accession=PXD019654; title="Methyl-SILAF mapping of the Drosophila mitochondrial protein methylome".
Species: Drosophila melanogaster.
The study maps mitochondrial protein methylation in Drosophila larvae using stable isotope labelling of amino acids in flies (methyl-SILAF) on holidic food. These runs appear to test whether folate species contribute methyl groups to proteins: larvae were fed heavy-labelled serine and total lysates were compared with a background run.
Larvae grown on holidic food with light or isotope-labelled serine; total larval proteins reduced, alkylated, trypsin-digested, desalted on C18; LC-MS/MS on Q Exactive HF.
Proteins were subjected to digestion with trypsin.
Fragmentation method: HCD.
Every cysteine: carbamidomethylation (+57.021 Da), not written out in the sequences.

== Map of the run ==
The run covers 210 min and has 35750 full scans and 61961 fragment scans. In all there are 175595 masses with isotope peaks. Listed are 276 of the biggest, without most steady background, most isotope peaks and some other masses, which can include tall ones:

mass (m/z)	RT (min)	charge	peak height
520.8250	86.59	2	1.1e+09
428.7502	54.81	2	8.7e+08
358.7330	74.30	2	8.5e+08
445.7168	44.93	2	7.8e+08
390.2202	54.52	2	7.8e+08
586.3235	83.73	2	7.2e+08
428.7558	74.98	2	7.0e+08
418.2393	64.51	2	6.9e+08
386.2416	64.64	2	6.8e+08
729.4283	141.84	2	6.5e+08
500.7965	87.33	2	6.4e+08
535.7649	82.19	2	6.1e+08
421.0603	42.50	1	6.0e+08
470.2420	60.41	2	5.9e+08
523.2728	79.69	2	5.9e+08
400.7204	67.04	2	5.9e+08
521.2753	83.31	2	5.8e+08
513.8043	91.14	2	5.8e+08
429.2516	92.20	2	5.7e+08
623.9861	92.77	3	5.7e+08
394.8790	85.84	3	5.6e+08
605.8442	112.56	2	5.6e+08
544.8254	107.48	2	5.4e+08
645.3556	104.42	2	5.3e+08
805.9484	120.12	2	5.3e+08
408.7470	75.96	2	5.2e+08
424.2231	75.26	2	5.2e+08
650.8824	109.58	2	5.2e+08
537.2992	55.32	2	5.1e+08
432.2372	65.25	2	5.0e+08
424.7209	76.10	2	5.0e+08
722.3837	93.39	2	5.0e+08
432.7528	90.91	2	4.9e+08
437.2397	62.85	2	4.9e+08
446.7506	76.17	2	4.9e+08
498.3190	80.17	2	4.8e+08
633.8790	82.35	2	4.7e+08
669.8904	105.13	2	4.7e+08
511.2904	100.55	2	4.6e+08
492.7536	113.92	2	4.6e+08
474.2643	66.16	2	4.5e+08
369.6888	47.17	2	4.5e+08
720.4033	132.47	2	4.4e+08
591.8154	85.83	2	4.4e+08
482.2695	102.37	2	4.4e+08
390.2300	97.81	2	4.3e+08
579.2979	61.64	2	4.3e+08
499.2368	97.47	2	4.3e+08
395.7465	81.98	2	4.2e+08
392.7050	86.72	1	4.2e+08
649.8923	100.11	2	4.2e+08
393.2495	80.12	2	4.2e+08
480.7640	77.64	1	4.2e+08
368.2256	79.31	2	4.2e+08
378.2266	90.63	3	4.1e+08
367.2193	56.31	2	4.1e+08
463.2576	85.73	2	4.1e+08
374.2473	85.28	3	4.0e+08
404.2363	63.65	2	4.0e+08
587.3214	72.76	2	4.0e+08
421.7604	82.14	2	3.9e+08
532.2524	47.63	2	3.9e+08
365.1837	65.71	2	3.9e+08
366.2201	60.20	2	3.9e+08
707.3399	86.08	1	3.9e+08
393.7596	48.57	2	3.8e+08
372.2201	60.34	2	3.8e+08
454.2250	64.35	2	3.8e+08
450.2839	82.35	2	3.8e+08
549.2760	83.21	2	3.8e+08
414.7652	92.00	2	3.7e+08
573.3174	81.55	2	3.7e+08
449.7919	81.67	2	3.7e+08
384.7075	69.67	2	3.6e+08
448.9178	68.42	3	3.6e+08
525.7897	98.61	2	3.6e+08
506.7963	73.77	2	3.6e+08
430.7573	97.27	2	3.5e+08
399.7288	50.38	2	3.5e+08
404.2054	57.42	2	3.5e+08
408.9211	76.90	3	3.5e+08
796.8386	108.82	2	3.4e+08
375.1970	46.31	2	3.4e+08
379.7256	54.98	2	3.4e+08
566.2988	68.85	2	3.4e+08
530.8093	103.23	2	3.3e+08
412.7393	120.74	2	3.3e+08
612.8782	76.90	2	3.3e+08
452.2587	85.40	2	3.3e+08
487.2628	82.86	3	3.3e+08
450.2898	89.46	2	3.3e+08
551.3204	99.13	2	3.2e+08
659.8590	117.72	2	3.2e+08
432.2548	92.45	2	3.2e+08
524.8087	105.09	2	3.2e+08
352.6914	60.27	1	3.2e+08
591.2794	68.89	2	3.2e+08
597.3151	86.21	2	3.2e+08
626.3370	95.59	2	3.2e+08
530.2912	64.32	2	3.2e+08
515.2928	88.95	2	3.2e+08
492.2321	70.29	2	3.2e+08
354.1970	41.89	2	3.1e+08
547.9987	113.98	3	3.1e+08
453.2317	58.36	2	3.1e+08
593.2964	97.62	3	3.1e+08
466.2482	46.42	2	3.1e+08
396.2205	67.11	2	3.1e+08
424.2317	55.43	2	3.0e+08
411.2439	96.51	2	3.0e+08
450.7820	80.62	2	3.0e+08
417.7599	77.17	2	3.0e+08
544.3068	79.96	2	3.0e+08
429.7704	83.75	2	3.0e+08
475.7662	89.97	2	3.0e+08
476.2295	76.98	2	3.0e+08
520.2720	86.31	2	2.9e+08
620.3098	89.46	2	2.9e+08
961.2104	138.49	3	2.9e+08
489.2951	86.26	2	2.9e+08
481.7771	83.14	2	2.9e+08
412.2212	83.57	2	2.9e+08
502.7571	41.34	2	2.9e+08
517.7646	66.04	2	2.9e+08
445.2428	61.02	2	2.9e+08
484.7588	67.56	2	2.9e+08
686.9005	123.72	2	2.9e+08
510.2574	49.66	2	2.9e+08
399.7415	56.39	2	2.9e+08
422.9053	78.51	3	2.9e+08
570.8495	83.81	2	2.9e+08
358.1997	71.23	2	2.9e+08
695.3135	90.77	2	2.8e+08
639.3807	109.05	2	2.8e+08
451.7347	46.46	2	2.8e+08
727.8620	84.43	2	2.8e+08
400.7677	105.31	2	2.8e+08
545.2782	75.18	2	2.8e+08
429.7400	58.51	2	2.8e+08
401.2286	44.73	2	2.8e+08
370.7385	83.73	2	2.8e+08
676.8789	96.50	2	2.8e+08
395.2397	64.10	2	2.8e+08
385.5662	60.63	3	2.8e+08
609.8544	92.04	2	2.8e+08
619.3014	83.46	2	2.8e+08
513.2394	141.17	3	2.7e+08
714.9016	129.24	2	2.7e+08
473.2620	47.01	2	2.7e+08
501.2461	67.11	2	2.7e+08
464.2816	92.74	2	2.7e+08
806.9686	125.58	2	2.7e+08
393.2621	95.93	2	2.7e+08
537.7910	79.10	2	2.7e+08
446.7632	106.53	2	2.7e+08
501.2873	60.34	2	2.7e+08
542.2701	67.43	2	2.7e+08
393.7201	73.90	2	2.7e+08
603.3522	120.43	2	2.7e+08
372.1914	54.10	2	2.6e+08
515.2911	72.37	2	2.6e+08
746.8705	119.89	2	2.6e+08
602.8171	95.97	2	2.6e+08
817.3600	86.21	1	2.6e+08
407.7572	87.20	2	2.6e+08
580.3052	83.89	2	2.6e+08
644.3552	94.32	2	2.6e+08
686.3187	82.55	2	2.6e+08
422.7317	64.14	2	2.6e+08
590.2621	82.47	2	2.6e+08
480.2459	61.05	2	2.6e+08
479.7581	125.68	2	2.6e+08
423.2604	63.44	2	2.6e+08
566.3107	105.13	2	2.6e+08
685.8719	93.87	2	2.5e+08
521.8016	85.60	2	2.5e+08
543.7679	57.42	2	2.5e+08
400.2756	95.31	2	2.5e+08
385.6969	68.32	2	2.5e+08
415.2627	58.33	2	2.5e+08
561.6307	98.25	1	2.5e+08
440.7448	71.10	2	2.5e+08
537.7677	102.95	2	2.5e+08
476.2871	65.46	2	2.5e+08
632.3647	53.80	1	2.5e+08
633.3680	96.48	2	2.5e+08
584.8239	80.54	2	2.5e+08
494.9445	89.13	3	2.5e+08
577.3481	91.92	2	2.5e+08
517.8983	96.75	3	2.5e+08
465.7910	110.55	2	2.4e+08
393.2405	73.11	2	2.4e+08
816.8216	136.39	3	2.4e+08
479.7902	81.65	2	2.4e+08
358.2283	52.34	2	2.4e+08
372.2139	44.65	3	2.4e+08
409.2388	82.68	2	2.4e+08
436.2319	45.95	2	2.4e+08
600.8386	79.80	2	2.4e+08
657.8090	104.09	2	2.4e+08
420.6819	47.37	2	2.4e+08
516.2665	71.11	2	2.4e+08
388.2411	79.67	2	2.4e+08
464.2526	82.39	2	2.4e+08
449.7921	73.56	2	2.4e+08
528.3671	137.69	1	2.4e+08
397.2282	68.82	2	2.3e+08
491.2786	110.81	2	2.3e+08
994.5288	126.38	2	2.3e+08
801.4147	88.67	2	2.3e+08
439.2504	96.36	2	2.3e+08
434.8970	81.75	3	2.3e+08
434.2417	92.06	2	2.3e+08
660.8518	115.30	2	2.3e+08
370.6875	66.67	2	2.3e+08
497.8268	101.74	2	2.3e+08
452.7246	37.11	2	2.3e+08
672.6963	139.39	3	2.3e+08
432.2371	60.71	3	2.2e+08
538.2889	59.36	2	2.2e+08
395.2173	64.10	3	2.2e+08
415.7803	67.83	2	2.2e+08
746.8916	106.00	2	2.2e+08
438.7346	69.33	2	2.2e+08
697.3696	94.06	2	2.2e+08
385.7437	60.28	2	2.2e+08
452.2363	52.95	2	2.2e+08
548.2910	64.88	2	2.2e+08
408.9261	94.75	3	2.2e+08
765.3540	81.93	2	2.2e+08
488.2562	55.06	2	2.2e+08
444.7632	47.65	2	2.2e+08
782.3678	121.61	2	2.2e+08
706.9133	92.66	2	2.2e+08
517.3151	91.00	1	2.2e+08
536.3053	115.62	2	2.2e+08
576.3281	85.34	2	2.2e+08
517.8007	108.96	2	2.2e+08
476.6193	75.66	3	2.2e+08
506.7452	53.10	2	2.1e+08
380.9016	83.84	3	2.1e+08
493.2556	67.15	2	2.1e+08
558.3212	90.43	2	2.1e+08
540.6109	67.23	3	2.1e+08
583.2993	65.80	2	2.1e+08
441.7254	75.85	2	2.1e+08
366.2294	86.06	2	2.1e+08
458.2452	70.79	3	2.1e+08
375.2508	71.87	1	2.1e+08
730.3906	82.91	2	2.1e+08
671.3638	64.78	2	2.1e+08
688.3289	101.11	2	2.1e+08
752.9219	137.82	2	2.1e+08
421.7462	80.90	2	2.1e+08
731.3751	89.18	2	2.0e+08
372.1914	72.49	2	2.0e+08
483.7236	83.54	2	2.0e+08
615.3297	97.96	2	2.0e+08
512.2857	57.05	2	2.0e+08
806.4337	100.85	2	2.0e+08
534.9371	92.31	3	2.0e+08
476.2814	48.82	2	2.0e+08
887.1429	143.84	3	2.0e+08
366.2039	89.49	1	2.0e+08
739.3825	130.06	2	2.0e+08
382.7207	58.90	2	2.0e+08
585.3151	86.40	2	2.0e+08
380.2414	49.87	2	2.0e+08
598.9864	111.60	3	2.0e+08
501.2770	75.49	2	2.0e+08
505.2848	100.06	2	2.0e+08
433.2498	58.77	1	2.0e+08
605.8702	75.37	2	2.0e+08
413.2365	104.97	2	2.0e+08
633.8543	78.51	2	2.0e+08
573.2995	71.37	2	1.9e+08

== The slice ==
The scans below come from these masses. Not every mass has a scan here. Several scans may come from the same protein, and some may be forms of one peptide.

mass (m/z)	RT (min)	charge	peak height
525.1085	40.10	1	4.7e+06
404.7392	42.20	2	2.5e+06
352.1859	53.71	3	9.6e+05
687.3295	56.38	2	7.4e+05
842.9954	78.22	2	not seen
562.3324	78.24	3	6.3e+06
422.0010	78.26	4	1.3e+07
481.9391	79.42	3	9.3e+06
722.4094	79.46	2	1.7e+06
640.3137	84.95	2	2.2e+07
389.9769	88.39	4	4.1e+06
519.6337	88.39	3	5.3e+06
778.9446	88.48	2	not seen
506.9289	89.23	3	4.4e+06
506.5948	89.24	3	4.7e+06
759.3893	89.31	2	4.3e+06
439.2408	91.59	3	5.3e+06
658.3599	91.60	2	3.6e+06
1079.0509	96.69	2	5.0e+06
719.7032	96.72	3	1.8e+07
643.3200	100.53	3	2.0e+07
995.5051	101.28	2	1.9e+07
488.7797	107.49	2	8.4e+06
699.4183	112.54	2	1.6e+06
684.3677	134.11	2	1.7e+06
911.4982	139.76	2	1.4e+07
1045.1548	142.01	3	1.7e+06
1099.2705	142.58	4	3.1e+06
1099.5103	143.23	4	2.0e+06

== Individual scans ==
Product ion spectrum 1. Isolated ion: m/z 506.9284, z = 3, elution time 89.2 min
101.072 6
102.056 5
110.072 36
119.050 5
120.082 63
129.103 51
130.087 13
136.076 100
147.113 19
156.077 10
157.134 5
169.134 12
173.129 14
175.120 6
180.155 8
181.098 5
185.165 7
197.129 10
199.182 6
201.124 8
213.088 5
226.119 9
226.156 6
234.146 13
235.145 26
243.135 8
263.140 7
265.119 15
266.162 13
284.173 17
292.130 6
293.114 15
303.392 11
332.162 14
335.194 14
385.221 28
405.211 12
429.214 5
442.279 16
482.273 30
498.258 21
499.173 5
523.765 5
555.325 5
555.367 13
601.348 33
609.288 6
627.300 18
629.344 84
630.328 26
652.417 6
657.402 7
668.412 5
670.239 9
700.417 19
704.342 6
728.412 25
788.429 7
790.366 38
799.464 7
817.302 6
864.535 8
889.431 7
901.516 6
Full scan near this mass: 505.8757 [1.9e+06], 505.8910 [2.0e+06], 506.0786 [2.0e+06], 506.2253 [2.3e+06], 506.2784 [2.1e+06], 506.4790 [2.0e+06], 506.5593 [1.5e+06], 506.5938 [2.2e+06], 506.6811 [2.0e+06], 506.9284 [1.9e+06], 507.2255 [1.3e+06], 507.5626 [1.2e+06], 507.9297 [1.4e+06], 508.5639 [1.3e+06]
Top hit: RVEPFVYEYTSK picked at isotope +1
Posterior probability: 0.99
Also possible: none in contention
Annotation:
E immonium 102.056
F immonium 120.082
y1-H2O 129.103
y1-NH3 130.087
Y immonium 136.076
y1 147.113
y2 234.146
int VY-CO 235.145
int VY 263.140
int YT 265.119
int YE 293.114
y3 335.194
b3 385.221
b4 482.273
y4 498.258
a5 601.348
y5-H2O 609.288
y5 627.300
b5 629.344
a6 700.417
b6 728.412
y6 790.366
y7 889.431

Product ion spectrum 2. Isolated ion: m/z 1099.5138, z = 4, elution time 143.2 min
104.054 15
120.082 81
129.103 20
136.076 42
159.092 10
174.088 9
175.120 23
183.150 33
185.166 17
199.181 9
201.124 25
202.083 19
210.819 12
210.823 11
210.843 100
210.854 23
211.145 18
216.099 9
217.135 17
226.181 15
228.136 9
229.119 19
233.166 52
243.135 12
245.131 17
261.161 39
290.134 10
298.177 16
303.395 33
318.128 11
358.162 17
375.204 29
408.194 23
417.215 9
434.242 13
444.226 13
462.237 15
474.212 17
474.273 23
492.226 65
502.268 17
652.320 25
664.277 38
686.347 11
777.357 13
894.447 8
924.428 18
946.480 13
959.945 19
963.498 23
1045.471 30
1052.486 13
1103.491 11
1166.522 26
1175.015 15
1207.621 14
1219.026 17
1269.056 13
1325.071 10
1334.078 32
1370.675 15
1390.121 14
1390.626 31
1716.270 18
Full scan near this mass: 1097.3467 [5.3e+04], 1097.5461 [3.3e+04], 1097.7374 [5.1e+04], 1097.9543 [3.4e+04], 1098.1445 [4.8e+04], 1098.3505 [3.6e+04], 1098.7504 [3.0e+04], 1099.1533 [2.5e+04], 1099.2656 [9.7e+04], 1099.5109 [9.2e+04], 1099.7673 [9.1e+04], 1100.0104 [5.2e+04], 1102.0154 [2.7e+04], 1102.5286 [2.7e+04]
Top hit: FLNSPISGFPFYMLIETSGSN(+0.98)GDHDEEKINQFIGDGMER picked at isotope +2
Posterior probability: 0.90
Also possible: none in contention
Annotation:
M immonium 104.054
F immonium 120.082
Y immonium 136.076
int NS-CO 174.088
y1 175.120
int PI-CO 183.150
int IS 201.124
int NS 202.083
int PI 211.145
int FP-CO 217.135
int LN 228.136
a2 233.166
int IE 243.135
int FP 245.131
b2 261.161
int SPI 298.177
b3 375.204
int PFY 408.194
a4 434.242
b4-H2O 444.226
b4 462.237
y4-H2O 474.212
y4 492.226
int PISGF 502.268
int PFYML 652.320
y6 664.277
y7 777.357
y8 924.428
b9 963.498
y18++ 1045.471
y9 1052.486
y10 1166.522
y21++ 1175.015
b11 1207.621
y23++ 1269.056
y24-NH3++ 1325.071
b12 1370.675
y25++ 1390.121
y25++ 13C 1390.626

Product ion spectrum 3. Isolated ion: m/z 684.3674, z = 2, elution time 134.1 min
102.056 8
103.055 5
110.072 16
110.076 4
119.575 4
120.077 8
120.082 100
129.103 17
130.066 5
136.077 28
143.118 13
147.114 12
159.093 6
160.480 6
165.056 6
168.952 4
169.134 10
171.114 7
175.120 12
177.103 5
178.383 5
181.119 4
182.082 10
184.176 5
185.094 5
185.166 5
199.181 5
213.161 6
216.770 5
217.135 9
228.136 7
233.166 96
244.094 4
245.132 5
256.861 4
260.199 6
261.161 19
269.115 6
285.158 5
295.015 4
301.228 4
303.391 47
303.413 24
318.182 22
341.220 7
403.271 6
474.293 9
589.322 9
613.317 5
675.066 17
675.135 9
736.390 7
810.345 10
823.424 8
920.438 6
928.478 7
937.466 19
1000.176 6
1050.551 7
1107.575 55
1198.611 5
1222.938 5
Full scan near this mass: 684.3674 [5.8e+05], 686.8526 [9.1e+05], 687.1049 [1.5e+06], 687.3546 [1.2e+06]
Top hit: FIGLNSFDDVLK
Posterior probability: 0.99
Also possible: none in contention
Annotation:
F immonium 120.082
y1-H2O 129.103
int IG-CO 143.118
y1 147.114
int IG 171.114
int VL-CO 185.166
int VL 213.161
int LN 228.136
a2 233.166
y2 260.199
b2 261.161
int GLN 285.158
b3 318.182
y4 474.293
y5 589.322
y6 736.390
y7 823.424
y8-NH3 920.438
y8 937.466
y9 1050.551
y10 1107.575

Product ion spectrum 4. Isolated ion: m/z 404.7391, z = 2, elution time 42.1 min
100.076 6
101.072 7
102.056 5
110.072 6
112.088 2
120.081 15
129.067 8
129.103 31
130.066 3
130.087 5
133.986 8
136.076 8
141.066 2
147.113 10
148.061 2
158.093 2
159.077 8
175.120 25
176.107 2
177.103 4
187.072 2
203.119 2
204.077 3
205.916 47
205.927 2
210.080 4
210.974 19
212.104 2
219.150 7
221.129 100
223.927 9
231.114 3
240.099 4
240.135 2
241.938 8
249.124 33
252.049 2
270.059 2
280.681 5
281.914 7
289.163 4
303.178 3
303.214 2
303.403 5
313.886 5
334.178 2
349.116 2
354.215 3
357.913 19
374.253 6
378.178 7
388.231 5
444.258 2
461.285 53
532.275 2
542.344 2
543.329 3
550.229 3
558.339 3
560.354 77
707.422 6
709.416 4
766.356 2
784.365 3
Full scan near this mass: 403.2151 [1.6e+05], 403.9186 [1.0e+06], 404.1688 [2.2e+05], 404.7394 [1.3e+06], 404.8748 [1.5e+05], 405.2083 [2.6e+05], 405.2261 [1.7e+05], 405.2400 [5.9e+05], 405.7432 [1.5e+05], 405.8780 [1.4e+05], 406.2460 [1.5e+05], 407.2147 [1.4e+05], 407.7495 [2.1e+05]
Top hit: TFVSAKR
Posterior probability: 0.99
Also possible: none in contention
Annotation:
R-NH3 immonium 112.088
F immonium 120.081
int SA-H2O 141.066
y1-NH3 158.093
int SA 159.077
y1 175.120
a2 221.129
b2-H2O 231.114
b2 249.124
y5++ 280.681
y2 303.214
int FVS 334.178
y6++ 354.215
y3 374.253
y4-NH3 444.258
y4 461.285
y5-H2O 542.344
y5-NH3 543.329
y5 560.354
y6 707.422

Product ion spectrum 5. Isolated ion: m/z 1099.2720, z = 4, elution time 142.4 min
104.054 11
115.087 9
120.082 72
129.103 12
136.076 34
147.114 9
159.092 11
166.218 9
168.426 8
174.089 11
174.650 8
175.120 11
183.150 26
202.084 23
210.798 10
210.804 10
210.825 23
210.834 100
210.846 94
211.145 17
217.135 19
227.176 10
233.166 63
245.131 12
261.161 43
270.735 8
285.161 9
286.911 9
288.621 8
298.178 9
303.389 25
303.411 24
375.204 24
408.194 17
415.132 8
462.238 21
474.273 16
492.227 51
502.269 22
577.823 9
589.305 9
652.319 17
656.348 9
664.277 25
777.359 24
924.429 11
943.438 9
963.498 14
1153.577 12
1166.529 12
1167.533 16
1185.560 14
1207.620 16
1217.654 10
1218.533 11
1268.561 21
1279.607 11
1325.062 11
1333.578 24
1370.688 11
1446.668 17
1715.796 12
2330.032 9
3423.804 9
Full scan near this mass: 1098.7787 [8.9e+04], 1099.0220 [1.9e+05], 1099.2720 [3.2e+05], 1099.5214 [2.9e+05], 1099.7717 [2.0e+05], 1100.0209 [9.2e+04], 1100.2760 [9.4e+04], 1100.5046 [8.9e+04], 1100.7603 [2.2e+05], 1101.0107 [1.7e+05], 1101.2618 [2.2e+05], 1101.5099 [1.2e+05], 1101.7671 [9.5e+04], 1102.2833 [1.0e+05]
Top hit: FLNSPISGFPFYMLIETSGSN(+0.98)GDHDEEKINQFIGDGMER picked at isotope +1
Posterior probability: 0.85
Also possible: none in contention
Annotation:
M immonium 104.054
F immonium 120.082
Y immonium 136.076
int NS-CO 174.089
y1 175.120
int PI-CO 183.150
int NS 202.084
int PI 211.145
int FP-CO 217.135
int LI 227.176
a2 233.166
int FP 245.131
b2 261.161
int SPI 298.178
b3 375.204
int PFY 408.194
b4 462.238
y4 492.227
int PISGF 502.269
int PFYML 652.319
y6 664.277
y7 777.359
y8 924.429
b9 963.498
y10 1166.529
y10 13C 1167.533
b11 1207.620
y22++ 1218.533
y11 1279.607
y24-NH3++ 1325.062
y24++ 1333.578
b12 1370.688
y26++ 1446.668
y30++ 1715.796

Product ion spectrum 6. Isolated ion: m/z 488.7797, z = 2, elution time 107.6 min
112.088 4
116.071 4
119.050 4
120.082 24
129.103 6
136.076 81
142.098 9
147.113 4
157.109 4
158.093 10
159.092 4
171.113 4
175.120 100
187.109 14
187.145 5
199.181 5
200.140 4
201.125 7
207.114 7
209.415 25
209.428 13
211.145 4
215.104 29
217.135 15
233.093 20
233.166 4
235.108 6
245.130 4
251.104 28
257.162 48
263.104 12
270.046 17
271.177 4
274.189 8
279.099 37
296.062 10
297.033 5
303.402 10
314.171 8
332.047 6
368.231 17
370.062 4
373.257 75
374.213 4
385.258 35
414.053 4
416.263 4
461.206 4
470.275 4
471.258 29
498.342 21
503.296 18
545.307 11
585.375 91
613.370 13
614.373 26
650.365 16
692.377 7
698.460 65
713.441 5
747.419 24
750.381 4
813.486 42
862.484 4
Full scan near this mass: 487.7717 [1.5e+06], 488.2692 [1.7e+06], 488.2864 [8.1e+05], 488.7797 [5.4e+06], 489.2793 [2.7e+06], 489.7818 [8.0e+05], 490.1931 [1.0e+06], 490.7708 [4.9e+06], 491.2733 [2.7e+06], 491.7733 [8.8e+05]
Top hit: YDISLPLR
Posterior probability: 0.99
Also possible: none in contention
Annotation:
R-NH3 immonium 112.088
Y immonium 136.076
y1-H2O 157.109
y1-NH3 158.093
y1 175.120
int IS 201.125
int LP 211.145
a2 251.104
y2-NH3 271.177
b2 279.099
y3-NH3 368.231
y3 385.258
b4-H2O 461.206
y4 498.342
y5 585.375
y6 698.460
y7 813.486

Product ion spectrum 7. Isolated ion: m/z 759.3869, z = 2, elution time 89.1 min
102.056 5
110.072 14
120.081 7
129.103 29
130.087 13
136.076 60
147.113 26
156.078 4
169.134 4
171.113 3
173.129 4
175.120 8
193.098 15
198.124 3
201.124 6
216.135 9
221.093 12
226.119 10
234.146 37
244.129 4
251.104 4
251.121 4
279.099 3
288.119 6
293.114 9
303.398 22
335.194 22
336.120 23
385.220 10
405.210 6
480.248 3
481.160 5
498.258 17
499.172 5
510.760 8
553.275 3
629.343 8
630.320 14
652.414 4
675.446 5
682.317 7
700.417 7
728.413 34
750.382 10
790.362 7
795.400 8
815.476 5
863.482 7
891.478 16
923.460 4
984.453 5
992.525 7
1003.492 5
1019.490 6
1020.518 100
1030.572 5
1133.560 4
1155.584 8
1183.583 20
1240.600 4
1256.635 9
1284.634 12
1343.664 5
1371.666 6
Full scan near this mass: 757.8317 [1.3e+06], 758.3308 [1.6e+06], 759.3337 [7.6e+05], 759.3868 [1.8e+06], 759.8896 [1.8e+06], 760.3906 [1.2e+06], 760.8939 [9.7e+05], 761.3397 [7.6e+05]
Top hit: RVEPFVYEYTSK
Posterior probability: 0.99
Also possible: none in contention
Annotation:
E immonium 102.056
F immonium 120.081
y1-H2O 129.103
y1-NH3 130.087
Y immonium 136.076
y1 147.113
y2-H2O 216.135
y2 234.146
int YE 293.114
y3 335.194
b3 385.220
y4-H2O 480.248
y4 498.258
b8++ 510.760
b5 629.343
a6 700.417
b6 728.413
p-H2O++ 750.382
y6 790.362
a7 863.482
b7 891.478
a8 992.525
b8-NH3 1003.492
b8 1020.518
y9 1133.560
a9 1155.584
b9 1183.583
a10 1256.635
b10 1284.634
y11-H2O 1343.664
b11 1371.666
Another precursor seems to contribute: GYDYPQLESYQR, charge 2, m/z 759.85; its peaks: y1 175.120, b2 221.093, b3 336.120, y4 553.275, y5 682.317, y6 795.400, y7 923.460

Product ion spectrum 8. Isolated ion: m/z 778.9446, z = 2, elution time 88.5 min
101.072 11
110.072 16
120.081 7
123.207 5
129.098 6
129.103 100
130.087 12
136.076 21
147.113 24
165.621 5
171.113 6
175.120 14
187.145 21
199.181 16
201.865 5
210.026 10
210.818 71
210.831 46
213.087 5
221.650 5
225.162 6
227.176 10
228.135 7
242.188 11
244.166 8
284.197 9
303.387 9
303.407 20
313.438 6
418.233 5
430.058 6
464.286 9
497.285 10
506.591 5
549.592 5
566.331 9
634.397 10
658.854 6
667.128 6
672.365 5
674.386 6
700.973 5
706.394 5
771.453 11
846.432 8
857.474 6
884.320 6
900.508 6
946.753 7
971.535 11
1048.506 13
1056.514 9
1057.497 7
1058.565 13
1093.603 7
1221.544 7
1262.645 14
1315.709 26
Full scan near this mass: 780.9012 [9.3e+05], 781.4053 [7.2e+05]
Top hit: LKGSISAEHGIGFLK
Posterior probability: 0.99
Also possible: none in contention
Annotation:
H immonium 110.072
F immonium 120.081
y1-H2O 129.103
y1-NH3 130.087
y1 147.113
b2-NH3 225.162
int GIG 228.135
b2 242.188
y4 464.286
y6 634.397
y7 771.453
y8 900.508
y9 971.535
y10 1058.565
b11 1093.603
y13 1315.709

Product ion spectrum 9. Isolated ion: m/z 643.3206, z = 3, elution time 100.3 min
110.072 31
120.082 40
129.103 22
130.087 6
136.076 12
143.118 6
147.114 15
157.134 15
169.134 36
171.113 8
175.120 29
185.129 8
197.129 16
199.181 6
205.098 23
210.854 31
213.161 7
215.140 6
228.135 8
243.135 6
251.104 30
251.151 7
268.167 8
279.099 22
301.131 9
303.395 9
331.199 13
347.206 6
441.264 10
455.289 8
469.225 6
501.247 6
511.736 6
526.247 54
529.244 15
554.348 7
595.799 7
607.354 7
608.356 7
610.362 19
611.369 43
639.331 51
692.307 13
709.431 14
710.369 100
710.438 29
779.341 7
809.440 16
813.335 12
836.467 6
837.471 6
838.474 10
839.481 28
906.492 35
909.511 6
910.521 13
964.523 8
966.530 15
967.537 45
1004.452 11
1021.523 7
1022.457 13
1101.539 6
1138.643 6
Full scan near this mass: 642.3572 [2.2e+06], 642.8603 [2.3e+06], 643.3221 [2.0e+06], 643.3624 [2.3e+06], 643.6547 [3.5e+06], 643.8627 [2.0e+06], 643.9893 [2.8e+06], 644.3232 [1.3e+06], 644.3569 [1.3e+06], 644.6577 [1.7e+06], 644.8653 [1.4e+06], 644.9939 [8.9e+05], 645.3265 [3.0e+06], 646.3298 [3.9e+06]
Top hit: DYLHYSKDPVAIGYMR
Posterior probability: 0.99
Also possible: none in contention
Annotation:
H immonium 110.072
Y immonium 136.076
int VA-CO 143.118
int AI-CO 157.134
int PV-CO 169.134
int VA 171.113
y1 175.120
int AI 185.129
int PV 197.129
a2 251.104
int LH 251.151
int PVA 268.167
b2 279.099
int HY 301.131
y3 469.225
a4 501.247
b8++ 511.736
y4 526.247
b4 529.244
y5 639.331
b5 692.307
y6 710.369
b6 779.341
y7 809.440
y8 906.492
b8-H2O 1004.452
y9 1021.523
b8 1022.457

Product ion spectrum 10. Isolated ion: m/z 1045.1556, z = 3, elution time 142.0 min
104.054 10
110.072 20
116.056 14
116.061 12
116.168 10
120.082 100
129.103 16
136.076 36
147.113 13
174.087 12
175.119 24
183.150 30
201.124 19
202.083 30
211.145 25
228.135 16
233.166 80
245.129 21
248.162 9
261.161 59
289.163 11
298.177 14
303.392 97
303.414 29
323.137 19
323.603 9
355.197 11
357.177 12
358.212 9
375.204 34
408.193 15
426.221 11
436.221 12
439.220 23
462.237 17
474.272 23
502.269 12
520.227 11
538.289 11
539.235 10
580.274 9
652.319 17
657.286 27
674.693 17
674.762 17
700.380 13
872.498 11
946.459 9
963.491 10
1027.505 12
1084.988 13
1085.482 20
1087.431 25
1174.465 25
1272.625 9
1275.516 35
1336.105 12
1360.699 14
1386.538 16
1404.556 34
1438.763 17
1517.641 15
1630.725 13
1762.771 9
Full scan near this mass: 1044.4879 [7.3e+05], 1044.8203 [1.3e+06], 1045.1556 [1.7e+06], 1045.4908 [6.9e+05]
Top hit: FLNSPISGFPFYMLIETSGSNGDHDEEK picked at isotope +2
Posterior probability: 0.90
Also possible: none in contention
Annotation:
M immonium 104.054
H immonium 110.072
F immonium 120.082
y1-H2O 129.103
Y immonium 136.076
y1 147.113
int NS-CO 174.087
int PI-CO 183.150
int IS 201.124
int NS 202.083
int PI 211.145
int LN 228.135
a2 233.166
int FP 245.129
b2 261.161
int SPI 298.177
int PISG 355.197
b3 375.204
int PFY 408.193
b4 462.237
int PISGF 502.269
y4 520.227
int PFYM 539.235
int PFYML 652.319
y5 657.286
b9 963.491
y19++ 1084.988
y19++ 13C 1085.482
y10 1087.431
y11 1174.465
y12 1275.516
y13-H2O 1386.538
y13 1404.556
y14 1517.641
y15 1630.725

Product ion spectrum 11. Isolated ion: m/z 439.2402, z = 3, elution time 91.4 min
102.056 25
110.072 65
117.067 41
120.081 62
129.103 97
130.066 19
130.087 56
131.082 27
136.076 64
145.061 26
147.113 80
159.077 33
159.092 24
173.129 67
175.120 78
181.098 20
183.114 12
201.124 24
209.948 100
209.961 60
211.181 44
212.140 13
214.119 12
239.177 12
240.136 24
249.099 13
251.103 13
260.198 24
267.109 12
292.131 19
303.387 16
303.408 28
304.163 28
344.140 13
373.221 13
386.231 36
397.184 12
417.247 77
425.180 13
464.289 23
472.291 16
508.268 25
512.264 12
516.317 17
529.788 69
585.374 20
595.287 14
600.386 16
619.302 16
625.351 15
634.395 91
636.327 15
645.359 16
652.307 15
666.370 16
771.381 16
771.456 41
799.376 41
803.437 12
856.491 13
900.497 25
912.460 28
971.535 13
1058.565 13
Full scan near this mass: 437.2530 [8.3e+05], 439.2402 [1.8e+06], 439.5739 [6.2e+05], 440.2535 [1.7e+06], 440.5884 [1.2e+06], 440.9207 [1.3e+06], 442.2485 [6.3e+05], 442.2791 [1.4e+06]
Relative to scan 8, this peptide measures about 241.18 Da lighter. Shared peaks include scan 8's y1, y4, y6, y7, y8, y9 and y10.
Top hit: GSISAEHGIGFLK
Posterior probability: 0.99
Also possible: none in contention
Annotation:
E immonium 102.056
H immonium 110.072
a2 117.067
F immonium 120.081
y1-H2O 129.103
y1-NH3 130.087
b2 145.061
y1 147.113
b3-H2O 240.136
y2 260.198
y7++ 386.231
int SAEH 425.180
y4 464.289
y10++ 529.788
y6 634.395
y7 771.456
y8 900.497
y9 971.535
y10 1058.565

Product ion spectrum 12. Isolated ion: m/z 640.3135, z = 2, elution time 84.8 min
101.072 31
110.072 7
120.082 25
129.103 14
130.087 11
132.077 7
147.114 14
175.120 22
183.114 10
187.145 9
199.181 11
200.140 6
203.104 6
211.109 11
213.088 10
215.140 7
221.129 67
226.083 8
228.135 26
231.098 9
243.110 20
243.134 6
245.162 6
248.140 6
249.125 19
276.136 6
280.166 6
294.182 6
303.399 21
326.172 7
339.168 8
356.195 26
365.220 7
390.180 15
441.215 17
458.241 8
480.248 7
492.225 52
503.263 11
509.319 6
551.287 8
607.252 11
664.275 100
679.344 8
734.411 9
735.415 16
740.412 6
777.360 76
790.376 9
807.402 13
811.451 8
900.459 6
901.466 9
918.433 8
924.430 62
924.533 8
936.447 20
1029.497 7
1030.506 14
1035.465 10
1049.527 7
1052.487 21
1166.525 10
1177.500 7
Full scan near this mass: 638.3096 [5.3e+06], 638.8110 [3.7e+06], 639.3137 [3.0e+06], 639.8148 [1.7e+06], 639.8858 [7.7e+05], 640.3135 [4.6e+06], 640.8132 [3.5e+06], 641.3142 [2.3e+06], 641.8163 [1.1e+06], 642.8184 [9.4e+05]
Top hit: INQFIGDGMER
Posterior probability: 0.99
Also possible: none in contention
Annotation:
Q immonium 101.072
F immonium 120.082
y1 175.120
a2 200.140
b2-NH3 211.109
b2 228.135
int NQ 243.110
int QF-CO 248.140
int QF 276.136
b3-NH3 339.168
b3 356.195
int NQF 390.180
y4 492.225
b4 503.263
y5 607.252
y6 664.275
y7 777.360
y8 924.430
y9-NH3 1035.465
y9 1052.487
y10 1166.525

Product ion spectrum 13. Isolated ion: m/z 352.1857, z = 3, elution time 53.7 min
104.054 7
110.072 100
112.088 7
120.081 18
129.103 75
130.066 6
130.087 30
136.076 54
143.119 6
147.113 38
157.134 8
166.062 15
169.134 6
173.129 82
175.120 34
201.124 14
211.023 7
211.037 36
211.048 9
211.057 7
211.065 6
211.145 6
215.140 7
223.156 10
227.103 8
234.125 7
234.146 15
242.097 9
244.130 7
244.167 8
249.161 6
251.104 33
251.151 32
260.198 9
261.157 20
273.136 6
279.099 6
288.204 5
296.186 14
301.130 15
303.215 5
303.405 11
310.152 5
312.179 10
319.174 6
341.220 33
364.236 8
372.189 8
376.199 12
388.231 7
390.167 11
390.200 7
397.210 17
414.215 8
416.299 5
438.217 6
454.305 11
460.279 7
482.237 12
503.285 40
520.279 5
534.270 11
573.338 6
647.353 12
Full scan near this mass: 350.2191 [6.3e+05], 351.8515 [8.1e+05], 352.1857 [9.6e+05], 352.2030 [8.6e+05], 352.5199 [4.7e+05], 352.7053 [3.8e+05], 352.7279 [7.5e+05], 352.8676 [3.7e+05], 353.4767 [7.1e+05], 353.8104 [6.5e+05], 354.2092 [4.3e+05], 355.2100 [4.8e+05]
Top hit: KDYLHYSK picked at isotope +1
Posterior probability: 0.99
Also possible: none in contention
Annotation:
H immonium 110.072
y1-H2O 129.103
y1-NH3 130.087
Y immonium 136.076
y1 147.113
b2-NH3 227.103
y2 234.146
b2 244.130
b3-NH3 390.167
y3 397.210
int YLH 414.215
b4 520.279
y4 534.270
y5 647.353

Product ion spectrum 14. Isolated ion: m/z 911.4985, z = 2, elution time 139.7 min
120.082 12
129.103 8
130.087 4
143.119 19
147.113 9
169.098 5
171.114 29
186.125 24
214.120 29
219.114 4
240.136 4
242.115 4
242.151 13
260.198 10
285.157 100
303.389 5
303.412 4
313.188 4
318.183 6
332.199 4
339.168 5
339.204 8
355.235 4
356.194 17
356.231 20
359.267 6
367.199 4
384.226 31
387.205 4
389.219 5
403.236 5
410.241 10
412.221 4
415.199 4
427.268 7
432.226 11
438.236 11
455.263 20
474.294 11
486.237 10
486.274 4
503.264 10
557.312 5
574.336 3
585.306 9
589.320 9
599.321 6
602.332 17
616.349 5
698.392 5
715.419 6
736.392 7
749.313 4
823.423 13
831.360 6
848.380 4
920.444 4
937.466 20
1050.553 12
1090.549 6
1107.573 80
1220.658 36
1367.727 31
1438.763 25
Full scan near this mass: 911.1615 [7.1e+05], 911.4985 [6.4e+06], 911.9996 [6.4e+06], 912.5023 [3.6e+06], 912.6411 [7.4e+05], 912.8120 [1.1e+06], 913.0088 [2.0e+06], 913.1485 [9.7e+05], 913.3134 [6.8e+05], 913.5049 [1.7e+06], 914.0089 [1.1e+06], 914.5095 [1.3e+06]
Compared with scan 3, this peptide measures about 454.26 Da heavier. Recurring here: that scan's y2, y4, y5, y6, y7, y8, y9 and y10. Moved by the same mass: scan 3's b2 to 715.419 (b7 here).
Top hit: AVNVAFIGLNSFDDVLK
Posterior probability: 0.99
Also possible: none in contention
Annotation:
F immonium 120.082
y1-H2O 129.103
y1-NH3 130.087
a2 143.119
y1 147.113
b2 171.114
int VN-CO 186.125
int VN 214.120
int AF 219.114
y2 260.198
b3 285.157
int VNV 313.188
int VAF 318.183
int AFI 332.199
a4 356.231
y3 359.267
b4-NH3 367.199
b4 384.226
int AFIG 389.219
a5 427.268
int NVAF 432.226
b5-NH3 438.236
b5 455.263
y4 474.294
a6 574.336
b6-NH3 585.306
y5 589.320
b6 602.332
b7-NH3 698.392
b7 715.419
y6 736.392
y7 823.423
y8-NH3 920.444
y8 937.466
y9 1050.553
y10-NH3 1090.549
y10 1107.573
y11 1220.658
y12 1367.727
y13 1438.763

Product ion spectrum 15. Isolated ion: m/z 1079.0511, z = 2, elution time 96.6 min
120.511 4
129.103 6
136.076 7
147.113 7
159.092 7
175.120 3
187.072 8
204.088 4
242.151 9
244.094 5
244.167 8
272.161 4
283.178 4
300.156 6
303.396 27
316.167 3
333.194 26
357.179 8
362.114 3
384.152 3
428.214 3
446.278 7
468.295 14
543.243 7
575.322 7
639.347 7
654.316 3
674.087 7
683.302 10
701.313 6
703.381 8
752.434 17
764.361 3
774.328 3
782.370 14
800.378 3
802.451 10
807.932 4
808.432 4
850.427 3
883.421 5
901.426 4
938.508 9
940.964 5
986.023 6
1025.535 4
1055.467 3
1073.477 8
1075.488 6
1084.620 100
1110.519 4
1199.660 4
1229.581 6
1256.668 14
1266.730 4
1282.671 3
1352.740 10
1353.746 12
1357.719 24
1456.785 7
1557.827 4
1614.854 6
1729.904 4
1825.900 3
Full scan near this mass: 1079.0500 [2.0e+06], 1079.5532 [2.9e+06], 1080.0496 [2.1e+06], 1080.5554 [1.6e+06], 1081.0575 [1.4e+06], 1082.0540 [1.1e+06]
Top hit: GEIQDGTVTGDPGKVQEIWK
Posterior probability: 0.99
Also possible: none in contention
Annotation:
y1-H2O 129.103
y1 147.113
W immonium 159.092
b2 187.072
int IQ 242.151
int QD 244.094
a3 272.161
int PGK 283.178
b3 300.156
y2-NH3 316.167
y2 333.194
int IQD 357.179
b4 428.214
y3 446.278
b5 543.243
y4 575.322
int PGKVQE 639.347
b7-H2O 683.302
b7 701.313
y5 703.381
b8-H2O 782.370
b8 800.378
y6 802.451
y15++ 807.932
y15++ 13C 808.432
b9-H2O 883.421
b9 901.426
y18++ 986.023
b11-H2O 1055.467
b11 1073.477
y9 1084.620
y11 1256.668
y12 1357.719
y13 1456.785
y14 1557.827
y15 1614.854

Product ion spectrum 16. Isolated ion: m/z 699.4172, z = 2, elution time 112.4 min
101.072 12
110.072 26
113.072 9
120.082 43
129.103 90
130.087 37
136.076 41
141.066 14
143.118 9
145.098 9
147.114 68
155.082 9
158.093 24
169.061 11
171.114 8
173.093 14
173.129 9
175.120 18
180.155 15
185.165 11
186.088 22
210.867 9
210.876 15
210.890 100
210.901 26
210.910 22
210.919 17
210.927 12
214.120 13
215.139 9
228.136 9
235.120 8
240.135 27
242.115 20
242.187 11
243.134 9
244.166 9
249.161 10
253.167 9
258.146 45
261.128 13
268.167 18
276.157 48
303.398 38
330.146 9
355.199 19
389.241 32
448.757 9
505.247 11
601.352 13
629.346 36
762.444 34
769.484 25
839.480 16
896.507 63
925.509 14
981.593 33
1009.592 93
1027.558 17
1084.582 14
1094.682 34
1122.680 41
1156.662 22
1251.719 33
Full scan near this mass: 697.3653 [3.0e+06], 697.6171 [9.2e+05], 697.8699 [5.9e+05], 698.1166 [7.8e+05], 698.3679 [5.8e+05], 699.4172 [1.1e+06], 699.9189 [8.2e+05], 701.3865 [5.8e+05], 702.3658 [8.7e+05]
Top hit: IREMVPLGLIEK
Posterior probability: 0.99
Also possible: none in contention
Annotation:
y1-H2O 129.103
y1-NH3 130.087
y1 147.114
b2-NH3 253.167
y2-H2O 258.146
int PLG 268.167
y2 276.157
y3 389.241
b8++ 448.757
a5 601.352
b5 629.346
y7 769.484
b7 839.480
b8 896.507
y9-H2O 981.593
b9 1009.592
a10 1094.682
b10 1122.680
b11 1251.719

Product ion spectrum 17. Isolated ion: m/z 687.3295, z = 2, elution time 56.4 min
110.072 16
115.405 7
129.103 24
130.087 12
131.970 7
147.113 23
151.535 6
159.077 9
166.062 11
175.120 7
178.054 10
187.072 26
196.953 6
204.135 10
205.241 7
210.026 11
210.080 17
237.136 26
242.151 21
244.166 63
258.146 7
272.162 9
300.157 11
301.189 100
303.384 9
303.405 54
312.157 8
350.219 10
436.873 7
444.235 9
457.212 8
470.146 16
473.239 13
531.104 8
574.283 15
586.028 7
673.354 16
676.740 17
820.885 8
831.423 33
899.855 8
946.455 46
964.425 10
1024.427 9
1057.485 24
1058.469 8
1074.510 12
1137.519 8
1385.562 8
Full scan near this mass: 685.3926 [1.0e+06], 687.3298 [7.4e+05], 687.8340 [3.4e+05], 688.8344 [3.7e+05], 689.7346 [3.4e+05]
Compared with scan 15, the neutral mass is about 783.44 Da lighter. The peaks in common include scan 15's b2, b3 and y1. Moved by the same mass: scan 15's y12 to 574.283 (y6 here), y13 to 673.354 (y7 here), y15 to 831.423 (y9 here).
Top hit: GEIQDGTVTGDPGK
Posterior probability: 0.90
Also possible: none in contention
Annotation:
y1-H2O 129.103
y1-NH3 130.087
y1 147.113
a2 159.077
b2 187.072
y2 204.135
int IQ 242.151
int GTV 258.146
a3 272.162
b3 300.157
y3 301.189
y5 473.239
y6 574.283
y7 673.354
y9 831.423
y10 946.455
y11-NH3 1057.485
y11 1074.510

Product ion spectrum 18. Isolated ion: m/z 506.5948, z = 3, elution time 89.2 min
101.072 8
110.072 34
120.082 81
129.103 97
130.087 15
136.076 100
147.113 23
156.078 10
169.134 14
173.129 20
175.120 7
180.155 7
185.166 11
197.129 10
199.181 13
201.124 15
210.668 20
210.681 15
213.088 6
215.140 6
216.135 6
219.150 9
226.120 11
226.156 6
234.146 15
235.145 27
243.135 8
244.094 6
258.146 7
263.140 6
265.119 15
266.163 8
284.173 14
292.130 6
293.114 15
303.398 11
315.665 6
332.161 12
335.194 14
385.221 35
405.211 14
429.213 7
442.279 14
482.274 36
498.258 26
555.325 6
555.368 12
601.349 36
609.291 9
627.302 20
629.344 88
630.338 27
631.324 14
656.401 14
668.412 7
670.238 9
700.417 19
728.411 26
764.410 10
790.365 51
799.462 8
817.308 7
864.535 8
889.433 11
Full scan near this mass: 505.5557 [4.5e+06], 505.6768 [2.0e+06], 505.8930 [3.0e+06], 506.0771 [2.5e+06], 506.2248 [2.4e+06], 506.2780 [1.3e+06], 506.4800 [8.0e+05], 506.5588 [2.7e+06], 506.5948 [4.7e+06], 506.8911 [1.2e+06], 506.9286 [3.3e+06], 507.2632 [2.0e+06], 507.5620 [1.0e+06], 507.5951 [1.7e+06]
Same neutral mass as scan 7, in a different charge state and at about the same time. The peaks in common include that scan's b3, b5, b6, y1, y2, y3, y4 and y6.
Top hit: RVEPFVYEYTSK
Posterior probability: 0.99
Also possible: none in contention
Annotation:
F immonium 120.082
y1-H2O 129.103
y1-NH3 130.087
Y immonium 136.076
y1 147.113
y2-H2O 216.135
y2 234.146
int VY-CO 235.145
int VY 263.140
int YT 265.119
int YE 293.114
y3 335.194
b3 385.221
b4 482.274
y4 498.258
a5 601.349
y5-H2O 609.291
y5 627.302
b5 629.344
a6 700.417
b6 728.411
y6 790.365
y7 889.433

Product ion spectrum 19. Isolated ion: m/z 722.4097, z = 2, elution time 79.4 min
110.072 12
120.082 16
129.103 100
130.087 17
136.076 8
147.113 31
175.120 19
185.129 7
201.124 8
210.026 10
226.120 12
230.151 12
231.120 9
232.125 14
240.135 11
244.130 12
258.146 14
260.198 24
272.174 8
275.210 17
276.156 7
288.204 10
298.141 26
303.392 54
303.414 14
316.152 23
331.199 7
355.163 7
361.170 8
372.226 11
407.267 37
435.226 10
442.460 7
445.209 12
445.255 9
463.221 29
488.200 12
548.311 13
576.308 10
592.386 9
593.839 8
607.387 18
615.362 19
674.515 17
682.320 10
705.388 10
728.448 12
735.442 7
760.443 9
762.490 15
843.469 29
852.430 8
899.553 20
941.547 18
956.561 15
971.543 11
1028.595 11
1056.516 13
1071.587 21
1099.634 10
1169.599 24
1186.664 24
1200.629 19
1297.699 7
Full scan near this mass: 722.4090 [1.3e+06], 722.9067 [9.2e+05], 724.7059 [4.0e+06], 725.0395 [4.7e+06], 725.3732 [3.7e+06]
Against scan 11, this peptide measures about 128.11 Da heavier. The peaks in common include scan 11's y1. Shifted by that mass: that scan's y4 to 592.386 (y5 here), y6 to 762.490 (y7 here), y7 to 899.553 (y8 here), y8 to 1028.595 (y9 here), y9 to 1099.634 (y10 here).
Top hit: GSISAEHGIGFLKK
Posterior probability: 0.90
Also possible: none in contention
Annotation:
H immonium 110.072
F immonium 120.082
y1-H2O 129.103
y1-NH3 130.087
y1 147.113
a3 230.151
b3-H2O 240.135
b3 258.146
y2 275.210
b8-H2O++ 361.170
y5 592.386
y11++ 593.839
b7 682.320
y7 762.490
b9 852.430
y8 899.553
y9 1028.595
b11 1056.516
y10 1099.634
b12 1169.599
y11 1186.664
b13 1297.699

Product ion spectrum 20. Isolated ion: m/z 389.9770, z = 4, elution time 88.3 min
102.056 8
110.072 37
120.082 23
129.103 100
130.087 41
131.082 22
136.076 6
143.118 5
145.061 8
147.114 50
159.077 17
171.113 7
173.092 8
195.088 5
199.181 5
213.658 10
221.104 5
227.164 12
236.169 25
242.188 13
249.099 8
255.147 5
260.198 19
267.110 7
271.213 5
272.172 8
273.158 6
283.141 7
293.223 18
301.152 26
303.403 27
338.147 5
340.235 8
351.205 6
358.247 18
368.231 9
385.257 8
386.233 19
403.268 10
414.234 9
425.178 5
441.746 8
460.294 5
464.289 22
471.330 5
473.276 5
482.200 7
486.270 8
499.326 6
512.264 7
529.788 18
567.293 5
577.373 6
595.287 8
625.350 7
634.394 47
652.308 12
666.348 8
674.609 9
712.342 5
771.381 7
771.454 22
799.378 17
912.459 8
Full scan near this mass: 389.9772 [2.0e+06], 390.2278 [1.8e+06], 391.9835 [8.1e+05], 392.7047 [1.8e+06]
The same neutral mass as scan 8, in a different charge state and at about the same time. The peaks in common include that scan's b2, y1, y4, y6 and y7.
Top hit: LKGSISAEHGIGFLK
Posterior probability: 0.99
Also possible: none in contention
Annotation:
E immonium 102.056
H immonium 110.072
F immonium 120.082
y1-H2O 129.103
y1-NH3 130.087
int SA-CO 131.082
int GI-CO 143.118
int GS 145.061
y1 147.114
int SA 159.077
int GI 171.113
int HG 195.088
b2 242.188
int EH-H2O 249.099
int KGS-H2O 255.147
y2 260.198
int EH 267.110
a3 271.213
int KGS 273.158
int AEH 338.147
b4-H2O 368.231
int SAEH 425.178
y8-H2O++ 441.746
y4 464.289
a5 471.330
y9++ 486.270
b5 499.326
y10++ 529.788
y5 577.373
y6 634.394
y7 771.454

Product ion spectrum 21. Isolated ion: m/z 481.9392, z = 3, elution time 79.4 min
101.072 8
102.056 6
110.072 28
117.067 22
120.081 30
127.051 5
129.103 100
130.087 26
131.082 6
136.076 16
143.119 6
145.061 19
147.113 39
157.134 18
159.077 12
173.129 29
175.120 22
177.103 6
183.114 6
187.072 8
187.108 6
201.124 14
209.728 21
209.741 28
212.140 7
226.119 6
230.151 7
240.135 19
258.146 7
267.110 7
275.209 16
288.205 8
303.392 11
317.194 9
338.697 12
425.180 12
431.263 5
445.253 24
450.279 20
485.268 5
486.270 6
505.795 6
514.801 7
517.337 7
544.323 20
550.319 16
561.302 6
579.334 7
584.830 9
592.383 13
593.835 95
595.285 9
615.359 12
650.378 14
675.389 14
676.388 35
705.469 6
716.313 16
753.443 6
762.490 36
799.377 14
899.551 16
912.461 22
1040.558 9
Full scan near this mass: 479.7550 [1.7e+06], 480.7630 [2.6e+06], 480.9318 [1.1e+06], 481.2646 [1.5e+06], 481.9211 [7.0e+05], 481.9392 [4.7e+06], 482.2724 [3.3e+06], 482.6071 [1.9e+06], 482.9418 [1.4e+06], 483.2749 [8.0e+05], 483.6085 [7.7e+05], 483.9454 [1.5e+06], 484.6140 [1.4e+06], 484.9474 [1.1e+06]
Same neutral mass as scan 19, in a different charge state and at about the same time. Shared peaks include that scan's b3, y1, y2, y5, y7, y8 and y11++.
Top hit: GSISAEHGIGFLKK
Posterior probability: 0.99
Also possible: none in contention
Annotation:
E immonium 102.056
H immonium 110.072
a2 117.067
F immonium 120.081
b2-H2O 127.051
y1-H2O 129.103
y1-NH3 130.087
int SA-CO 131.082
b2 145.061
y1 147.113
int SA 159.077
int SI-CO 173.129
int SI-H2O 183.114
int SI 201.124
a3 230.151
b3-H2O 240.135
b3 258.146
int EH 267.110
y2 275.209
int SAEH 425.180
y8++ 450.279
y9-H2O++ 505.795
y9++ 514.801
y10++ 550.319
y11-H2O++ 584.830
y5 592.383
y11++ 593.835
y12++ 650.378
y6 705.469
y7 762.490
y8 899.551

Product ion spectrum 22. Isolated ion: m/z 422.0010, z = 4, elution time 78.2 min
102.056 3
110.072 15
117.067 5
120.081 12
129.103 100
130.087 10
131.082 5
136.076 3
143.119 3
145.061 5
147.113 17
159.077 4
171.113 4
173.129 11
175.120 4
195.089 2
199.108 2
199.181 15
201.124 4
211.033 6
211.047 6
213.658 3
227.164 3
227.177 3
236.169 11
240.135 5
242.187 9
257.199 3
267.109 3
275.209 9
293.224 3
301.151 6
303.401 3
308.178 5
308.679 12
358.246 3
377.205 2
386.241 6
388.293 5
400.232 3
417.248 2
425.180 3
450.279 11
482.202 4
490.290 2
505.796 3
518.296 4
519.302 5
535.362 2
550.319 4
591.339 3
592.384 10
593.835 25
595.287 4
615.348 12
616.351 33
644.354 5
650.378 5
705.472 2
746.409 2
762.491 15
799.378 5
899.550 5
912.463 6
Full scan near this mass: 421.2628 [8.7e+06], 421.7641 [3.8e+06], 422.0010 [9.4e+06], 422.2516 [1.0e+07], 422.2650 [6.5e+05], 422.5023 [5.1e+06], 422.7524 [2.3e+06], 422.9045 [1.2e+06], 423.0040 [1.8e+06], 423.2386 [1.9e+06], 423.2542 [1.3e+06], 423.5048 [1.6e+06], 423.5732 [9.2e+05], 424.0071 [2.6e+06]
Compared with scan 20, this peptide measures about 128.10 Da heavier. Recurring here: scan 20's b2 and y1. Shifted by that mass: scan 20's y2 to 388.293 (y3 here), y4 to 592.384 (y5 here), y5 to 705.472 (y6 here), y6 to 762.491 (y7 here), y7 to 899.550 (y8 here).
Top hit: LKGSISAEHGIGFLKK
Posterior probability: 0.99
Also possible: none in contention
Annotation:
E immonium 102.056
H immonium 110.072
F immonium 120.081
y1-H2O 129.103
y1-NH3 130.087
y1 147.113
b2 242.187
y2-H2O 257.199
y2 275.209
a4 358.246
b4 386.241
y3 388.293
int SAEH 425.180
y8++ 450.279
y9-H2O++ 505.796
y4 535.362
y10++ 550.319
y5 592.384
y11++ 593.835
y12++ 650.378
y6 705.472
y7 762.491
y8 899.550

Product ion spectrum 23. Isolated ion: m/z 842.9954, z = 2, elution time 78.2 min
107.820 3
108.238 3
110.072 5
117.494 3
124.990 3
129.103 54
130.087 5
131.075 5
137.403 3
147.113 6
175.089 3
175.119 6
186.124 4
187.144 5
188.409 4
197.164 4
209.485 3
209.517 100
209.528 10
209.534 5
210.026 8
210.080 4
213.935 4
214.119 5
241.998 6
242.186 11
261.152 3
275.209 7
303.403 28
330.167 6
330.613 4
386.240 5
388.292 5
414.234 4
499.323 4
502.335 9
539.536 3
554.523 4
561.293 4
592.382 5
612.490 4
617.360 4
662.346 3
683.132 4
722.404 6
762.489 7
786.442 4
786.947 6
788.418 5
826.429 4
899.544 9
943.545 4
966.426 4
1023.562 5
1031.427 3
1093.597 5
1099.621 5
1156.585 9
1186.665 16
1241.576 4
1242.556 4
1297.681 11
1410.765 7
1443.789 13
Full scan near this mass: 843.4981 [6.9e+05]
The same neutral mass as scan 22, in a different charge state and at about the same time. Recurring here: that scan's b2, b4, y1, y2, y3, y5, y7 and y8.
Top hit: LKGSISAEHGIGFLKK
Posterior probability: 0.99
Also possible: none in contention
Annotation:
H immonium 110.072
y1-H2O 129.103
y1-NH3 130.087
y1 147.113
b2 242.186
y2 275.209
b4 386.240
y3 388.292
b5 499.323
y5 592.382
y14++ 722.404
y7 762.489
b8 786.442
y8 899.544
b11 1093.597
y10 1099.621
y11 1186.665
b13 1297.681
b14 1410.765
y14 1443.789

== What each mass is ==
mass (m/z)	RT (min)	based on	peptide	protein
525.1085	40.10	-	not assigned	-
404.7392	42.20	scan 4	TFVSAKR	D-2-hydroxyglutarate dehydrogenase, mitochondrial (A0A0F6QCQ6)
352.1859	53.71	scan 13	KDYLHYSK picked at isotope +1	D-2-hydroxyglutarate dehydrogenase, mitochondrial (A0A0F6QCQ6)
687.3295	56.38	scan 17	GEIQDGTVTGDPGK	D-2-hydroxyglutarate dehydrogenase, mitochondrial (A0A0F6QCQ6)
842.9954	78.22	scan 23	LKGSISAEHGIGFLKK	D-2-hydroxyglutarate dehydrogenase, mitochondrial (A0A0F6QCQ6)
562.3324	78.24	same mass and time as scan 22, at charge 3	LKGSISAEHGIGFLKK	D-2-hydroxyglutarate dehydrogenase, mitochondrial (A0A0F6QCQ6)
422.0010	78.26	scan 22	LKGSISAEHGIGFLKK	D-2-hydroxyglutarate dehydrogenase, mitochondrial (A0A0F6QCQ6)
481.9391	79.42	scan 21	GSISAEHGIGFLKK	D-2-hydroxyglutarate dehydrogenase, mitochondrial (A0A0F6QCQ6)
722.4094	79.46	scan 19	GSISAEHGIGFLKK	D-2-hydroxyglutarate dehydrogenase, mitochondrial (A0A0F6QCQ6)
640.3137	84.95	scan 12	INQFIGDGMER	D-2-hydroxyglutarate dehydrogenase, mitochondrial (A0A0F6QCQ6)
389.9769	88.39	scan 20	LKGSISAEHGIGFLK	D-2-hydroxyglutarate dehydrogenase, mitochondrial (A0A0F6QCQ6)
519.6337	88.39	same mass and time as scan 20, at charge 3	LKGSISAEHGIGFLK	D-2-hydroxyglutarate dehydrogenase, mitochondrial (A0A0F6QCQ6)
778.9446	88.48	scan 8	LKGSISAEHGIGFLK	D-2-hydroxyglutarate dehydrogenase, mitochondrial (A0A0F6QCQ6)
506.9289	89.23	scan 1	RVEPFVYEYTSK picked at isotope +1	D-2-hydroxyglutarate dehydrogenase, mitochondrial (A0A0F6QCQ6)
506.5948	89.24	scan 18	RVEPFVYEYTSK	D-2-hydroxyglutarate dehydrogenase, mitochondrial (A0A0F6QCQ6)
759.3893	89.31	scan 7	RVEPFVYEYTSK	D-2-hydroxyglutarate dehydrogenase, mitochondrial (A0A0F6QCQ6)
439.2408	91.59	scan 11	GSISAEHGIGFLK	D-2-hydroxyglutarate dehydrogenase, mitochondrial (A0A0F6QCQ6)
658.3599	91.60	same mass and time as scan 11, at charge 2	GSISAEHGIGFLK	D-2-hydroxyglutarate dehydrogenase, mitochondrial (A0A0F6QCQ6)
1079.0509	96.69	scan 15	GEIQDGTVTGDPGKVQEIWK	D-2-hydroxyglutarate dehydrogenase, mitochondrial (A0A0F6QCQ6)
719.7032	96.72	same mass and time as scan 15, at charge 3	GEIQDGTVTGDPGKVQEIWK	D-2-hydroxyglutarate dehydrogenase, mitochondrial (A0A0F6QCQ6)
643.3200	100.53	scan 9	DYLHYSKDPVAIGYMR	D-2-hydroxyglutarate dehydrogenase, mitochondrial (A0A0F6QCQ6)
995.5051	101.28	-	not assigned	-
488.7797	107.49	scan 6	YDISLPLR	D-2-hydroxyglutarate dehydrogenase, mitochondrial (A0A0F6QCQ6)
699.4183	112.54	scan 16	IREMVPLGLIEK	D-2-hydroxyglutarate dehydrogenase, mitochondrial (A0A0F6QCQ6)
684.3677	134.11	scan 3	FIGLNSFDDVLK	D-2-hydroxyglutarate dehydrogenase, mitochondrial (A0A0F6QCQ6)
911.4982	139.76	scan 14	AVNVAFIGLNSFDDVLK	D-2-hydroxyglutarate dehydrogenase, mitochondrial (A0A0F6QCQ6)
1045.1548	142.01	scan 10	FLNSPISGFPFYMLIETSGSNGDHDEEK picked at isotope +2	D-2-hydroxyglutarate dehydrogenase, mitochondrial (A0A0F6QCQ6)
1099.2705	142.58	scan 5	FLNSPISGFPFYMLIETSGSN(+0.98)GDHDEEKINQFIGDGMER picked at isotope +1	D-2-hydroxyglutarate dehydrogenase, mitochondrial (A0A0F6QCQ6)
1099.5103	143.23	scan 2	FLNSPISGFPFYMLIETSGSN(+0.98)GDHDEEKINQFIGDGMER picked at isotope +2	D-2-hydroxyglutarate dehydrogenase, mitochondrial (A0A0F6QCQ6)

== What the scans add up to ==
- Scans 1, 2, 3, 4, 5, 6, 7, 8, 9, 10, 11, 12, 13, 14, 15, 16, 17, 18, 19, 20, 21, 22 and 23: 17 peptides of D-2-hydroxyglutarate dehydrogenase, mitochondrial (CG3835, A0A0F6QCQ6). These scans cover residues 292-315, 341-411, 417-424 and 471-514 of its 533 residues.